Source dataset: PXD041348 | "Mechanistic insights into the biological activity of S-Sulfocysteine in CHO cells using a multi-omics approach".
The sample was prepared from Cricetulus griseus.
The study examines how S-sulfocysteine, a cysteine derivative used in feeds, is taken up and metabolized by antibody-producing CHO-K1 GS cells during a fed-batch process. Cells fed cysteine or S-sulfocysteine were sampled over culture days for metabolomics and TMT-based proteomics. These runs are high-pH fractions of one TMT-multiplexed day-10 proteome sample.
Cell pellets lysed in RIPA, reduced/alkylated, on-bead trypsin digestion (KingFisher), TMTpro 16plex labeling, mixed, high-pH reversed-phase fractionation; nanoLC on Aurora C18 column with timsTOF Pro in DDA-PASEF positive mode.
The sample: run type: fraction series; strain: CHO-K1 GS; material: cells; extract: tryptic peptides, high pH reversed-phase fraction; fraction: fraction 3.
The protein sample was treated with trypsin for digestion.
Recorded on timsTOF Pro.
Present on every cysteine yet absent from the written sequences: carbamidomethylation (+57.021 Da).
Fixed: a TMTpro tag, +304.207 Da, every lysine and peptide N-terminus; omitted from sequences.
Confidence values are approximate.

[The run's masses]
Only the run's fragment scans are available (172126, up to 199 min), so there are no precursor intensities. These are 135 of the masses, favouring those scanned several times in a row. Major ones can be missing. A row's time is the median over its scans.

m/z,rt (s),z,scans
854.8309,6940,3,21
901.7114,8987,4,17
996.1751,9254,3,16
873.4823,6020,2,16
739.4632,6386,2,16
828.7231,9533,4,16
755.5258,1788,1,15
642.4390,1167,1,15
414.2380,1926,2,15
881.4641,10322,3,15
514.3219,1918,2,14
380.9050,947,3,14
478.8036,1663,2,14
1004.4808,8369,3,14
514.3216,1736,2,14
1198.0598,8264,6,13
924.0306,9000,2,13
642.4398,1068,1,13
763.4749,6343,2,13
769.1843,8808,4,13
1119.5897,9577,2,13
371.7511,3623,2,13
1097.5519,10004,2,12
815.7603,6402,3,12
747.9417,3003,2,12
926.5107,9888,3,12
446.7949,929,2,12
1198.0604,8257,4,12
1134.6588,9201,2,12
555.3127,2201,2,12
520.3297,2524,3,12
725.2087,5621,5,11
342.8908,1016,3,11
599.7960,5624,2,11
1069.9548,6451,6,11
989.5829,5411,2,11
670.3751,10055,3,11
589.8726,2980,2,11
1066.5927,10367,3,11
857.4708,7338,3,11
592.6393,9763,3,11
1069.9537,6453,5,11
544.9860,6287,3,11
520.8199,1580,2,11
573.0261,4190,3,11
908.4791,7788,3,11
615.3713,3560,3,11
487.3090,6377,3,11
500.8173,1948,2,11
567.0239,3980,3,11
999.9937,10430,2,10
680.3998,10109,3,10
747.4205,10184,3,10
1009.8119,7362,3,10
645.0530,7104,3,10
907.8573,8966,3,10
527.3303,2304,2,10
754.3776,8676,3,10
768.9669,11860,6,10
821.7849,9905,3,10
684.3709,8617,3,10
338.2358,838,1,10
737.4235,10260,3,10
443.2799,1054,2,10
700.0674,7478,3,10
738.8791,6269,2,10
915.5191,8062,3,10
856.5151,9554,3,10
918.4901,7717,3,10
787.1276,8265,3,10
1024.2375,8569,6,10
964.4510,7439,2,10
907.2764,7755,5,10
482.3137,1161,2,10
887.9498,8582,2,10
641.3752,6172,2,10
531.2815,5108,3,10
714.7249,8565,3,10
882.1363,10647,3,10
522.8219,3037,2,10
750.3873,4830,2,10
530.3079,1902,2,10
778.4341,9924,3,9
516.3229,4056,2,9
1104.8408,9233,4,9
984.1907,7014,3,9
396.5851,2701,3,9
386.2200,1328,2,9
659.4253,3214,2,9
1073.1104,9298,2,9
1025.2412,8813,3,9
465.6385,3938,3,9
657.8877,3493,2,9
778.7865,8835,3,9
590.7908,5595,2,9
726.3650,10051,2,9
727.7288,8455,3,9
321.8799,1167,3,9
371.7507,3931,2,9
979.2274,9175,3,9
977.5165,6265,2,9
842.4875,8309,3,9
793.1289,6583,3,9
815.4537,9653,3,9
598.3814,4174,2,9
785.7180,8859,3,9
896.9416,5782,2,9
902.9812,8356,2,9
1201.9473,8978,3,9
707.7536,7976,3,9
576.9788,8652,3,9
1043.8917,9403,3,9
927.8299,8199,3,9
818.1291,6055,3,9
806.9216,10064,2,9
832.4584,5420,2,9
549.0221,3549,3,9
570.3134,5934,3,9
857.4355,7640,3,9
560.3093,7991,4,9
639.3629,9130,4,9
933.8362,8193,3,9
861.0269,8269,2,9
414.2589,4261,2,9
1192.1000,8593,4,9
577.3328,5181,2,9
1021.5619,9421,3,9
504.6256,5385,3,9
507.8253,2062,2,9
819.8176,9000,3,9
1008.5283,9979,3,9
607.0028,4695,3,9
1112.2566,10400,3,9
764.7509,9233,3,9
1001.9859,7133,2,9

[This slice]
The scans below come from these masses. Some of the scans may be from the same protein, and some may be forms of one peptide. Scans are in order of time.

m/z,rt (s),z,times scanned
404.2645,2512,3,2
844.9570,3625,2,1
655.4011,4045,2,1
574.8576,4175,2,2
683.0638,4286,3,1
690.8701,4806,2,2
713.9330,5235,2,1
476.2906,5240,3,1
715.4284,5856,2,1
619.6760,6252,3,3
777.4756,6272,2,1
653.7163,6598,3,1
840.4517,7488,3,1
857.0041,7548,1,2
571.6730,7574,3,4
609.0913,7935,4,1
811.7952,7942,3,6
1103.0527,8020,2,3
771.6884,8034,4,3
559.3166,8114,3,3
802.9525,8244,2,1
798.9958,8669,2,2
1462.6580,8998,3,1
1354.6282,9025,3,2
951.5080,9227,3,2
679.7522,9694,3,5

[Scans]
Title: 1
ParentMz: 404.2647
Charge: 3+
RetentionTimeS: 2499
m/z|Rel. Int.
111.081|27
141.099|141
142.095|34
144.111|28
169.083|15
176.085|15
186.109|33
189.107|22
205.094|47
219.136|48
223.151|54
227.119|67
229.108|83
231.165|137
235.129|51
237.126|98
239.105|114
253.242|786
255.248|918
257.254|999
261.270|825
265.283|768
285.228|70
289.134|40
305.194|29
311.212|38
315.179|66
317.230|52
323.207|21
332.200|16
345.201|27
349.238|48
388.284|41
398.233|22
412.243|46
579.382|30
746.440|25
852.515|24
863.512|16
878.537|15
Candidates, best first: unidentified

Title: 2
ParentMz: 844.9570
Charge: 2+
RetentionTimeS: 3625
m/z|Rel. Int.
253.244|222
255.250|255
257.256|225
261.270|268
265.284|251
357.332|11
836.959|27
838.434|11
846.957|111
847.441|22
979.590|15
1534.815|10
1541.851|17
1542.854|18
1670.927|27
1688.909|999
Candidates, best first:
* CASSTGQLKE, probability 60%
Protein: Inactive C-alpha-formylglycine-generating enzyme 2 (Sumf2, A0A9J7FWC9), if the peptide is right
Peak assignments:
ion	m/z
precursor	1688.909
b9 isotope	1542.854
b9	1541.851
y6	979.590

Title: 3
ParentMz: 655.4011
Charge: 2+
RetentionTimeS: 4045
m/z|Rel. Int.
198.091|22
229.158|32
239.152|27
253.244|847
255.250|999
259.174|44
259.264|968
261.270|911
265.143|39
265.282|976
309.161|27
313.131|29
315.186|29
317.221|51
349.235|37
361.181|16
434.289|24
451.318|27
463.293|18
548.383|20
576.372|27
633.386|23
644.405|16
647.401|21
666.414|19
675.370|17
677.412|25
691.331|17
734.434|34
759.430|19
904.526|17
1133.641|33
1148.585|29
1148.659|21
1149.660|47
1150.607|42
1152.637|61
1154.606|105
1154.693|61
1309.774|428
Candidates, best first:
* TGLGPEK, probability 70%
Protein: 60S acidic ribosomal protein P0 (Rplp0, A0A3L7HPU9), if the peptide is right
Peak assignments:
ion	m/z
y4	734.434
y1	451.318
y3	677.412
y1-NH3	434.289
b4	633.386

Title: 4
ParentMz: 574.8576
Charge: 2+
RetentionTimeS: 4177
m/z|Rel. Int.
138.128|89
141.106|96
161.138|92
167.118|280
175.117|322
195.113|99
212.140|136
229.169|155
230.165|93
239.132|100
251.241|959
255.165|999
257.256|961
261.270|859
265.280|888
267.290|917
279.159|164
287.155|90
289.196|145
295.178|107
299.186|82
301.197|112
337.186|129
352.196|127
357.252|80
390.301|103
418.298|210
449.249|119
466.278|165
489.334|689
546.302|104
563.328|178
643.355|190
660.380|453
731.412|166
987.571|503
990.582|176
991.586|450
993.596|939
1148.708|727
Candidates, best first:
* LAPPPPPR, probability 99%
Protein: Mitochondrial import inner membrane translocase subunit TIM50 (Timm50, A0A9J7GGM2)
Peak assignments:
ion	m/z
precursor	1148.708
b2	489.334
y6	660.380
y1	175.117
b1	418.298
y6-NH3	643.355
y5	563.328
y7	731.412
y4	466.278
y3-NH3	352.196
y4-NH3	449.249
y5-NH3	546.302
a1	390.301

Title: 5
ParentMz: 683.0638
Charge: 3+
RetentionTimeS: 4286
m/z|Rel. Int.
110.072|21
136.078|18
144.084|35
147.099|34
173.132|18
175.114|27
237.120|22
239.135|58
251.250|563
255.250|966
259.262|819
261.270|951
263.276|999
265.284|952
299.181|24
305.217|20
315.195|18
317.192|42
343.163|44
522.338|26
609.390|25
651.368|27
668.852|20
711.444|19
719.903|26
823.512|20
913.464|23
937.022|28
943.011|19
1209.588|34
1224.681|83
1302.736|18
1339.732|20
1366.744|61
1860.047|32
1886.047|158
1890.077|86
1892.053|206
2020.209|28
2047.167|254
Candidates, best first:
* NKEEDLTSAK, probability 60%
Protein: Endoplasmic reticulum lectin (Erlec1, G3HFL2), if the peptide is right
Peak assignments:
ion	m/z
b5	1224.681
b7^2+	719.903
y3	609.390
y5	823.512
tag ion	305.217

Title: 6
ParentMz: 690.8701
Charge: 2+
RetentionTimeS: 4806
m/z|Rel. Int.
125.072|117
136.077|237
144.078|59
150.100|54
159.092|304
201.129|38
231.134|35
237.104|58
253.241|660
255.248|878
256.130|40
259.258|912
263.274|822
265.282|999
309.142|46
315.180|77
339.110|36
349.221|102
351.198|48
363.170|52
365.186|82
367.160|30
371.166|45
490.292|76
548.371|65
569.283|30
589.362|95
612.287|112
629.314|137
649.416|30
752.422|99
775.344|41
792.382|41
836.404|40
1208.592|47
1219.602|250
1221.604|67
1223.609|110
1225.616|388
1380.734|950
Candidates, best first:
* GQVYPWGNR, probability 90%
Protein: Inactive C-alpha-formylglycine-generating enzyme 2 (Sumf2, A0A9J7FWC9)
Peak assignments:
ion	m/z
precursor	1380.734
imm W	159.092
imm Y	136.077
y5	629.314
y5-NH3	612.287
b4	752.422
b3	589.362
b2	490.292
y6-NH3	775.344
y6	792.382

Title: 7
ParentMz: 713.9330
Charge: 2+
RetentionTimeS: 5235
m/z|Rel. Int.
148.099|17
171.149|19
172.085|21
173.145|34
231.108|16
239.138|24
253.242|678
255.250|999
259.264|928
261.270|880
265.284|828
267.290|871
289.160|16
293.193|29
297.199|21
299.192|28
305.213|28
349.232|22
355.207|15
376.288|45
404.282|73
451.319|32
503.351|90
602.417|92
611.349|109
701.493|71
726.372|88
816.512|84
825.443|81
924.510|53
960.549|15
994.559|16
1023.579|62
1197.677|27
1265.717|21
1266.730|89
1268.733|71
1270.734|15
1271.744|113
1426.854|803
Candidates, best first:
* VVVVDCK, probability 90%
Protein: Mitochondrial import inner membrane translocase subunit TIM50 (Timm50, A0A9J7GGM2)
Peak assignments:
ion	m/z
precursor	1426.854
y2	611.349
b3	602.417
b2	503.351
y3	726.372
b5	816.512
y4	825.443
b1	404.282
y6	1023.579
y5	924.510
a1	376.288
y1	451.319
tag ion	305.213

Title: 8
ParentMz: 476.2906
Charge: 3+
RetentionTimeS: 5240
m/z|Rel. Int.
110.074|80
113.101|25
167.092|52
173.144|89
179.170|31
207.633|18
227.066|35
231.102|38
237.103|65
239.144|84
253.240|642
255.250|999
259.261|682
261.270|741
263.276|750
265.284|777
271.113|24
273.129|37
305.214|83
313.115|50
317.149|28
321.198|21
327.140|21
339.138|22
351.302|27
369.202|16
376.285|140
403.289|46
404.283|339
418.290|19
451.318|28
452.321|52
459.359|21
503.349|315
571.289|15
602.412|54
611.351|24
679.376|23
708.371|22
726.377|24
Same neutral mass as scan 7, at another charge and at about the same time. The peaks in common include that scan's b1, b2, b3, y1, y2 and y3.
Candidates, best first:
* VVVVDCK, probability 90%
Protein: Mitochondrial import inner membrane translocase subunit TIM50 (Timm50, A0A9J7GGM2)
Peak assignments:
ion	m/z
b1	404.283
b2	503.349
a1	376.285
tag ion	305.214
b3	602.412
y1	451.318
y3	726.377
y2	611.351
y3-H2O	708.371

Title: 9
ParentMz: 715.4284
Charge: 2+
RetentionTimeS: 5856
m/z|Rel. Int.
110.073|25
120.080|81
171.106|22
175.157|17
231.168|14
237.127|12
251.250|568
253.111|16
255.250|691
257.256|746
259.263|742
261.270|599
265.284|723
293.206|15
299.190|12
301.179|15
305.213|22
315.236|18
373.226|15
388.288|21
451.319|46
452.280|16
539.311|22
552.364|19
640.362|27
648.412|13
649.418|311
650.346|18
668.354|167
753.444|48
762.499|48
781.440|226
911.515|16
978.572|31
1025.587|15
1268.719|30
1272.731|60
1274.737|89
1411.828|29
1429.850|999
Candidates, best first:
* FSEIPTK, probability 99%
Protein: Endoplasmic reticulum lectin (Erlec1, G3HFL2)
Peak assignments:
ion	m/z
precursor	1429.850
y3	649.418
b4	781.440
b3	668.354
imm F	120.080
a4	753.444
y4	762.499
y1	451.319
y6	978.572
a3	640.362
tag ion	305.213
b2	539.311
y2	552.364
b3-H2O	650.346
b1	452.280

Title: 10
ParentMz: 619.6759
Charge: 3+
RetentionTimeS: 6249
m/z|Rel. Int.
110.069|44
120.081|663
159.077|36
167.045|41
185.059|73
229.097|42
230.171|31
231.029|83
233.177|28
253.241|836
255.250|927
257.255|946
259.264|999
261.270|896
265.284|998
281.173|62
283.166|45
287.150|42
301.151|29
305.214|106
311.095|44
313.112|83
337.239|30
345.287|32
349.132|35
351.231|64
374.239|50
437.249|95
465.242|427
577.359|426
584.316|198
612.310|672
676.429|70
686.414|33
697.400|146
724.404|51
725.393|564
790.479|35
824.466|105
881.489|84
Candidates, best first:
* CFIVGADNVGS[-18.0106]K, probability 90%
Protein: 60S acidic ribosomal protein P0 (Rplp0, A0A3L7HPU9)
Peak assignments:
ion	m/z
b2	612.310
imm F	120.081
b3	725.393
b1	465.242
y3	577.359
a2	584.316
a3	697.400
tag ion	305.214
b4	824.466
a1	437.249
b5	881.489
y4	676.429
y5	790.479

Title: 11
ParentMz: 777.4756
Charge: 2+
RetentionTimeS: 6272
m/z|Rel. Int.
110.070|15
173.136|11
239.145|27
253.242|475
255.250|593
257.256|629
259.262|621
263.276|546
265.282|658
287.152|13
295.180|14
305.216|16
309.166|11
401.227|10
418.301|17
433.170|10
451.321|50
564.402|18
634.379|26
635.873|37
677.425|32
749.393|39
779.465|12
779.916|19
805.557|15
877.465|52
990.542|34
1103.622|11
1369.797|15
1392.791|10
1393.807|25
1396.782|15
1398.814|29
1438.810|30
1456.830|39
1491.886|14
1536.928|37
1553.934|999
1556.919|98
Candidates, best first:
* LTDDQLIK, probability 90%
Protein: Endoplasmic reticulum lectin (Erlec1, G3HFL2)
Peak assignments:
ion	m/z
precursor	1553.934
b5	877.465
y1	451.321
b4	749.393
b6	990.542
b3	634.379
y2	564.402
b1	418.301
tag ion	305.216
y4	805.557
b7	1103.622

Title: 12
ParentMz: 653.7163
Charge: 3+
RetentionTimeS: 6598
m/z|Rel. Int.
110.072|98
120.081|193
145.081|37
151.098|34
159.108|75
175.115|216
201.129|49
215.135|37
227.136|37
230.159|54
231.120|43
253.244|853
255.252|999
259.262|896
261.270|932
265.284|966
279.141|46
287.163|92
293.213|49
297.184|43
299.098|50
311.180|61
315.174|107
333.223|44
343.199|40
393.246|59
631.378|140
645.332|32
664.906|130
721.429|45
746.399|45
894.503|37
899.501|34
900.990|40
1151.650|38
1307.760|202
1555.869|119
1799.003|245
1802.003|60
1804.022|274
Candidates, best first:
* VFTKEDLTEIR, probability 80%
Protein: 60S acidic ribosomal protein P0 (Rplp0, A0A3L7HPU9), if the peptide is right
Peak assignments:
ion	m/z
y8	1307.760
imm F	120.081
y5	631.378
y10	1555.869
y6	746.399
b7^2+	721.429

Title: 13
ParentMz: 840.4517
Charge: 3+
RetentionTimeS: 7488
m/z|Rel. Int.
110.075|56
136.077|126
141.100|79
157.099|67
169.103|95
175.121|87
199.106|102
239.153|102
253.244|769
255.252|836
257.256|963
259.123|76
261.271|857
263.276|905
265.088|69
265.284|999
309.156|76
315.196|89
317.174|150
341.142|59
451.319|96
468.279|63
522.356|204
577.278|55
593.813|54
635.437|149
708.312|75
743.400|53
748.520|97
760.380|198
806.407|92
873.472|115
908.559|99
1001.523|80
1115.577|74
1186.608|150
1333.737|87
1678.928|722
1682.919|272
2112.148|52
Candidates, best first:
* YYEIQNAPEQACLLAK, probability 99%
Protein: 14-3-3 protein eta isoform X2 (Ywhah, A0A3L7INR8)
Peak assignments:
ion	m/z
y2	522.356
b3	760.380
b7	1186.608
y3	635.437
imm Y	136.077
b4	873.472
y5	908.559
y4	748.520
y1	451.319
y9	1333.737
b5	1001.523
b6	1115.577
b1	468.279

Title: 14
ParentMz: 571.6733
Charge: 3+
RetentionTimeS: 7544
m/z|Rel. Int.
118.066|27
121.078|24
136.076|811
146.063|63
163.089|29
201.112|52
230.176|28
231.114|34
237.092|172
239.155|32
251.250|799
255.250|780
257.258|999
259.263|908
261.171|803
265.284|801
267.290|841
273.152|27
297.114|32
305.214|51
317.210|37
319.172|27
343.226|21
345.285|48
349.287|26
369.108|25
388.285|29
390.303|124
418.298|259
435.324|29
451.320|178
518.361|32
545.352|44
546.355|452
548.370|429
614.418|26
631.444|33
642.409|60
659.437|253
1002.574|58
Candidates, best first:
* IQLLDDYPK, probability 99%
Protein: 60S acidic ribosomal protein P0 (Rplp0, A0A3L7HPU9)
Peak assignments:
ion	m/z
imm Y	136.076
b2	546.355
y2	548.370
b1	418.298
b3	659.437
y1	451.320
a1	390.303
b3-NH3	642.409
b6	1002.574
tag ion	305.214
a3	631.444
a2	518.361

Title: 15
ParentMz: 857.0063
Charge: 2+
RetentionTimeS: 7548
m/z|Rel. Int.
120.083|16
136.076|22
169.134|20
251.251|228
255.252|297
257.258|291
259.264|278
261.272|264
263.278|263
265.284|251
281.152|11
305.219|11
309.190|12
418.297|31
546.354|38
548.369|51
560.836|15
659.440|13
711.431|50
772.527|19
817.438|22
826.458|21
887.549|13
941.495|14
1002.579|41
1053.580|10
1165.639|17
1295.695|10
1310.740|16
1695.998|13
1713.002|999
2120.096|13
The same neutral mass as scan 14, at another charge and at about the same time. The peaks in common include that scan's b1, b2, b3, b6 and y2.
Candidates, best first:
* IQLLDDYPK, probability 90%
Protein: 60S acidic ribosomal protein P0 (Rplp0, A0A3L7HPU9)
Peak assignments:
ion	m/z
precursor	1713.002
y2	548.369
y3	711.431
b6	1002.579
b2	546.354
b1	418.297
imm Y	136.076
y4	826.458
b4	772.527
b7	1165.639
y5	941.495
b5	887.549
b3	659.440
y8	1295.695

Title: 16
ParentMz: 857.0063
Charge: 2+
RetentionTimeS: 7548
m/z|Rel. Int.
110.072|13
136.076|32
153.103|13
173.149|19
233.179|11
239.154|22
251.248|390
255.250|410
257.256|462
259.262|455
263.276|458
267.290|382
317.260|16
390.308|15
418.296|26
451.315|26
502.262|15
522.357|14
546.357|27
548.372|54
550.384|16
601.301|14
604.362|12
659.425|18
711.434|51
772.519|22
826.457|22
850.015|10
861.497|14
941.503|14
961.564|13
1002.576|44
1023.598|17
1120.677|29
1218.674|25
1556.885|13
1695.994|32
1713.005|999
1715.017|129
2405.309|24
Same precursor as scan 15 and at about the same time. Shared peaks include that scan's b1, b2, b4, b6, y2, y3, y4 and y5.
Candidates, best first:
* IQLLDDYPK, probability 90%
Protein: 60S acidic ribosomal protein P0 (Rplp0, A0A3L7HPU9)
Peak assignments:
ion	m/z
precursor	1713.005
y2	548.372
y3	711.434
b6	1002.576
imm Y	136.076
b2	546.357
y1	451.315
b1	418.296
y4	826.457
b4	772.519
a1	390.308
y5	941.503

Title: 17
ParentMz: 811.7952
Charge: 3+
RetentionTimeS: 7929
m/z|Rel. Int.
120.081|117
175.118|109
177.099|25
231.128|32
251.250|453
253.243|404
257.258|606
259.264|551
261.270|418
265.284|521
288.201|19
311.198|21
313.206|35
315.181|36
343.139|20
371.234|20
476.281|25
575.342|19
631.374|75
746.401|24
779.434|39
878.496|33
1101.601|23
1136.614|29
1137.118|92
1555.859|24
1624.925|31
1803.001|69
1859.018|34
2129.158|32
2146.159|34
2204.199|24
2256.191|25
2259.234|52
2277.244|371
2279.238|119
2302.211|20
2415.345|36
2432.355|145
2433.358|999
Candidates, best first:
* GNVGFVFTKEDLTEIR, probability 90%
Protein: 60S acidic ribosomal protein P0 (Rplp0, A0A3L7HPU9)
Peak assignments:
ion	m/z
precursor	2433.358
imm F	120.081
y1	175.118
y5	631.374
b11	1803.001
b15	2259.234
b5	779.434
y13	1859.018
b14	2146.159
b6	878.496
b2	476.281
y10	1555.859
y6	746.401
y2	288.201
b3	575.342

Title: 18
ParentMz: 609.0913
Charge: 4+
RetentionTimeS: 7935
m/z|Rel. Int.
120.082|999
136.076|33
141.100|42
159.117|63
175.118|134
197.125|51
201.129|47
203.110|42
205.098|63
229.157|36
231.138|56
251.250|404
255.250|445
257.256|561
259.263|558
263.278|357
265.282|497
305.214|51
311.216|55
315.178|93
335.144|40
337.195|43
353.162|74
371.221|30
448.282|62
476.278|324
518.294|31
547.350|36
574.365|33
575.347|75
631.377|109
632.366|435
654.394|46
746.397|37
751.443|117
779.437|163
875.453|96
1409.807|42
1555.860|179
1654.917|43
The same neutral mass as scan 17, in a different charge state and at about the same time. The peaks in common include scan 17's b2, b3, b5, y1, y5, y6 and y10.
Candidates, best first:
* GNVGFVFTKEDLTEIR, probability 90%
Protein: 60S acidic ribosomal protein P0 (Rplp0, A0A3L7HPU9)
Peak assignments:
ion	m/z
imm F	120.082
b4	632.366
b2	476.278
y10	1555.860
b5	779.437
y1	175.118
a5	751.443
y5	631.377
y7	875.453
b3	575.347
int(GF)	205.098
a2	448.282
tag ion	305.214
y11	1654.917
y6	746.397
a3	547.350
y4	518.294

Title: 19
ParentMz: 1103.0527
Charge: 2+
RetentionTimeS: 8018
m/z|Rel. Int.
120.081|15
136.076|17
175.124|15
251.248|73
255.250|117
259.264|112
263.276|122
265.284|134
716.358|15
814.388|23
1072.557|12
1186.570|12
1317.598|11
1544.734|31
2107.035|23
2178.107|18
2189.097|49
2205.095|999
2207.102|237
Candidates, best first:
* QATFEYSFIPAEPMGGR, probability 60%
Protein: Translocon-associated protein subunit alpha (Ssr1, A0A8C2QQ39), if the peptide is right
Peak assignments:
ion	m/z
precursor	2205.095
y8	814.388
imm Y	136.076
imm F	120.081

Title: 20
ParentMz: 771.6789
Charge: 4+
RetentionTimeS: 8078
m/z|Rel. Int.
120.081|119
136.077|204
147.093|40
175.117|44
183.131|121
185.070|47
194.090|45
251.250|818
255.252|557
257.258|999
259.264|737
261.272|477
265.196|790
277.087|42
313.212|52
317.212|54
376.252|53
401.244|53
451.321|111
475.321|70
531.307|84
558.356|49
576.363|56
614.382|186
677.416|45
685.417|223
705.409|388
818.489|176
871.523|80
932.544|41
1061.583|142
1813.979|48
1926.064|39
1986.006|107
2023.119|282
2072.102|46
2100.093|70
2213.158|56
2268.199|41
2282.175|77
Candidates, best first:
* AVTELNEPLSNEDRNLLSVAYK, probability 99%
Protein: 14-3-3 protein eta isoform X2 (Ywhah, A0A3L7INR8)
Peak assignments:
ion	m/z
b4	705.409
y15	2023.119
y3	685.417
imm Y	136.077
y2	614.382
b5	818.489
b7	1061.583
y1	451.321
y5	871.523
b18-H2O	2282.175
b2	475.321
b16	2100.093
b3	576.363
b17	2213.158
b1	376.252
b3-H2O	558.356
a16	2072.102
a4	677.416
b6	932.544
y14	1926.064

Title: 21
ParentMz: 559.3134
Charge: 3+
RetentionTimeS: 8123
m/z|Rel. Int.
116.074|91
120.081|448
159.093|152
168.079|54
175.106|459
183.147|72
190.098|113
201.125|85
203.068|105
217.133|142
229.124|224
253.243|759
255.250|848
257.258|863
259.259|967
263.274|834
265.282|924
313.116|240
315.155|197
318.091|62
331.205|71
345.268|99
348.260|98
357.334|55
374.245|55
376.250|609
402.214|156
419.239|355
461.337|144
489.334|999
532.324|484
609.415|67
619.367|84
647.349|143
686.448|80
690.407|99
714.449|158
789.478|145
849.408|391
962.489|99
Candidates, best first:
* ALPQLSDDIPFR, probability 99%
Protein: Endoplasmic reticulum lectin (Erlec1, G3HFL2)
Peak assignments:
ion	m/z
b2	489.334
b1	376.250
y4	532.324
imm F	120.081
y7	849.408
y3	419.239
b4	714.449
y3-NH3	402.214
a2	461.337
y5	647.349
y8	962.489
a4	686.448
int(SDD)	318.091

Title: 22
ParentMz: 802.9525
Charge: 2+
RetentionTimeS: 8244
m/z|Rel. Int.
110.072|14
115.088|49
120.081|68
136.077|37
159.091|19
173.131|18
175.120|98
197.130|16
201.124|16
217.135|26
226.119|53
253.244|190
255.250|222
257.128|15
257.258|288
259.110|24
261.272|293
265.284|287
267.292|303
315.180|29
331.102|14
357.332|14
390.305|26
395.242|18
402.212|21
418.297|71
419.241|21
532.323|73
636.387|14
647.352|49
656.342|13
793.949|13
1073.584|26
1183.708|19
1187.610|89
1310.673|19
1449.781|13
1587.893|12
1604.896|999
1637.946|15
Compared with scan 21, the neutral mass is about 71.03 Da lighter. Recurring here: that scan's y3, y4 and y5. Shifted by that mass: scan 21's b2 to 418.297 (b1 here).
Candidates, best first:
* LPQLSDDIPFR, probability 99%
Protein: Endoplasmic reticulum lectin (Erlec1, G3HFL2)
Peak assignments:
ion	m/z
precursor	1604.896
y1	175.120
y10	1187.610
y4	532.323
b1	418.297
imm F	120.081
y5	647.352
a1	390.305
b7	1073.584
y3	419.241
y3-NH3	402.212
precursor-H2O^2+	793.949

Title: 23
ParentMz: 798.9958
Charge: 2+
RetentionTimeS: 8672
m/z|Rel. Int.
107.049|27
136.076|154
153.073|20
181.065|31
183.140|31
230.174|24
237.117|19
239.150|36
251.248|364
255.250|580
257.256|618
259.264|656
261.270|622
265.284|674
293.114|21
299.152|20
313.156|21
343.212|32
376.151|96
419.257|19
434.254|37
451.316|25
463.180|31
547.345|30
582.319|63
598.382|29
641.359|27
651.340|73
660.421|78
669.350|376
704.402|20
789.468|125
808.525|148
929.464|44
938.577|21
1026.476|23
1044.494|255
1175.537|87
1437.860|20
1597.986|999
Candidates, best first:
* ELLEPLFK, probability 90%
Protein: Endoplasmic reticulum lectin (Erlec1, G3HFL2)
Peak assignments:
ion	m/z
y4	808.525
b4	789.468
b3	660.421
b1	434.254
b2	547.345
y2	598.382
y1	451.316

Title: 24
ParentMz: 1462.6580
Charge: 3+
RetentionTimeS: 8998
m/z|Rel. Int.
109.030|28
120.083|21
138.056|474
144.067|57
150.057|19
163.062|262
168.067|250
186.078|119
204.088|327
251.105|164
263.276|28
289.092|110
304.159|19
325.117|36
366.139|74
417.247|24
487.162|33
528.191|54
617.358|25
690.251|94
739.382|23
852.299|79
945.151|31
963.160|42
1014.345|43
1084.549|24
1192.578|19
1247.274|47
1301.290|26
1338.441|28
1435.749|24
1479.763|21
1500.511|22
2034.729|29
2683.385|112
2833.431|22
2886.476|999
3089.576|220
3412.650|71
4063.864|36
Candidates, best first: none found

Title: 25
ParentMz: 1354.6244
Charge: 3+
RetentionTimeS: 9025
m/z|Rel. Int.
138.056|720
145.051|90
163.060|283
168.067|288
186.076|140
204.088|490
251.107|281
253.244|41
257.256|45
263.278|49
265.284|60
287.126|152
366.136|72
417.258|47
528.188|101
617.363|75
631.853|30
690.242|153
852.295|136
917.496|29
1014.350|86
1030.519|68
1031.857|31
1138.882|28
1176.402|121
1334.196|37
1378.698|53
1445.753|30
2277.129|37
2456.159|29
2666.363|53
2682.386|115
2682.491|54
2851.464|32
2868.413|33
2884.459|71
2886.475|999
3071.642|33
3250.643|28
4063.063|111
Candidates, best first: no peptide assigned

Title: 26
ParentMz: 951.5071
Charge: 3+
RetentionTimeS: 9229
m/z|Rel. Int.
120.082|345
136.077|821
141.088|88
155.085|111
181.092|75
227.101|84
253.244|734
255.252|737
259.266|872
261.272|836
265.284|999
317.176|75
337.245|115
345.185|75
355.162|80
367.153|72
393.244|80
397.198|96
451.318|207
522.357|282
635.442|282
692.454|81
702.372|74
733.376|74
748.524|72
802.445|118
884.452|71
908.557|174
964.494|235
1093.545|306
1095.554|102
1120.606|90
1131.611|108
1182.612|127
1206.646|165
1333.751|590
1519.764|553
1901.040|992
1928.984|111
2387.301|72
Against scan 13, this peptide measures about 333.17 Da heavier. Shared peaks include that scan's y1, y2, y3, y4, y5 and y9. Moved by the same mass: that scan's b3 to 1093.545 (b6 here), b4 to 1206.646 (b7 here), b7 to 1519.764 (b10 here).
Candidates, best first:
* SVFYYEIQNAPEQACLLAK, probability 99%
Protein: 14-3-3 protein eta isoform X2 (Ywhah, A0A3L7INR8)
Peak assignments:
ion	m/z
imm Y	136.077
y9	1333.751
b10	1519.764
imm F	120.082
b6	1093.545
y3	635.442
y2	522.357
b5	964.494
y1	451.318
y5	908.557
b7	1206.646
int(PEQ)	355.162
y4	748.524

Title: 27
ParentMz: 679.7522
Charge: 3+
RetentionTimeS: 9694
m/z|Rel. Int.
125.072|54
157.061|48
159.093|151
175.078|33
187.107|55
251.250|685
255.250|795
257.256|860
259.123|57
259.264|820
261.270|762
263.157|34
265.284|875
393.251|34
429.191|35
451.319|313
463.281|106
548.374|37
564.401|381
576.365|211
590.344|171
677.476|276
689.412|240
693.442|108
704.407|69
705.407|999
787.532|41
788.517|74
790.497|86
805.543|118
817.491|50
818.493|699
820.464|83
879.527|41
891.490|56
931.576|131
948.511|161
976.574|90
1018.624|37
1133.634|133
Candidates, best first:
* GTIEILSDVQLIK, probability 99%
Protein: 60S acidic ribosomal protein P0 (Rplp0, A0A3L7HPU9)
Peak assignments:
ion	m/z
b4	705.407
b5	818.493
y2	564.401
y1	451.319
b3	576.365
b8	1133.634
b6	931.576
y4	805.543
b2	463.281
a5	790.497
y4-NH3	788.517
y4-H2O	787.532
a3	548.374

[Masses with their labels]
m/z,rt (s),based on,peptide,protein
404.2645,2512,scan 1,no label,-
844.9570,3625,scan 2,CASSTGQLKE (uncertain),"Sumf2, if the peptide is right"
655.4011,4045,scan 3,TGLGPEK (uncertain),"Rplp0, if the peptide is right"
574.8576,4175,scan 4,LAPPPPPR,Timm50
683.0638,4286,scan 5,NKEEDLTSAK (uncertain),"Erlec1, if the peptide is right"
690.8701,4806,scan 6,GQVYPWGNR,Sumf2
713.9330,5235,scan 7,VVVVDCK,Timm50
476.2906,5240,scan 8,VVVVDCK,Timm50
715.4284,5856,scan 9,FSEIPTK,Erlec1
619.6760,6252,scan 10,CFIVGADNVGS[-18.0106]K,Rplp0
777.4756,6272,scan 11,LTDDQLIK,Erlec1
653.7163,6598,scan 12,VFTKEDLTEIR (uncertain),"Rplp0, if the peptide is right"
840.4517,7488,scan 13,YYEIQNAPEQACLLAK,Ywhah
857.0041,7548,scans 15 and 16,IQLLDDYPK,Rplp0
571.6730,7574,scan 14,IQLLDDYPK,Rplp0
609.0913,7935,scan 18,GNVGFVFTKEDLTEIR,Rplp0
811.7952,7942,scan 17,GNVGFVFTKEDLTEIR,Rplp0
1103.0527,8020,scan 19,QATFEYSFIPAEPMGGR (uncertain),"Ssr1, if the peptide is right"
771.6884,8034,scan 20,AVTELNEPLSNEDRNLLSVAYK,Ywhah
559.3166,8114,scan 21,ALPQLSDDIPFR,Erlec1
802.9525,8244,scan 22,LPQLSDDIPFR,Erlec1
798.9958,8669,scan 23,ELLEPLFK,Erlec1
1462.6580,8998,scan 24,no label,-
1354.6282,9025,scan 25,no label,-
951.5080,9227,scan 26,SVFYYEIQNAPEQACLLAK,Ywhah
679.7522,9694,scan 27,GTIEILSDVQLIK,Rplp0

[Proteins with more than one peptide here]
- Scans 4, 7 and 8: 2 peptides of Mitochondrial import inner membrane translocase subunit TIM50 (Timm50, A0A9J7GGM2). These scans cover residues 107-114 and 326-332 of its 435 residues.
- Scans 9, 11, 21, 22 and 23: 5 peptides of Endoplasmic reticulum lectin (Erlec1, G3HFL2). These scans cover residues 33-44, 102-109, 173-179 and 329-336 of its 483 residues. Scan 5 may belong here too.
- Scans 10, 14, 15, 16, 17, 18 and 27: 4 peptides of 60S acidic ribosomal protein P0 (Rplp0, A0A3L7HPU9). These scans cover residues 18-38, 84-99 and 150-162 of its 317 residues. Scans 3 and 12 may belong here too.
- Scans 13, 20 and 26: 3 peptides of 14-3-3 protein eta isoform X2 (Ywhah, A0A3L7INR8). These scans cover residues 29-50 and 180-198 of its 246 residues.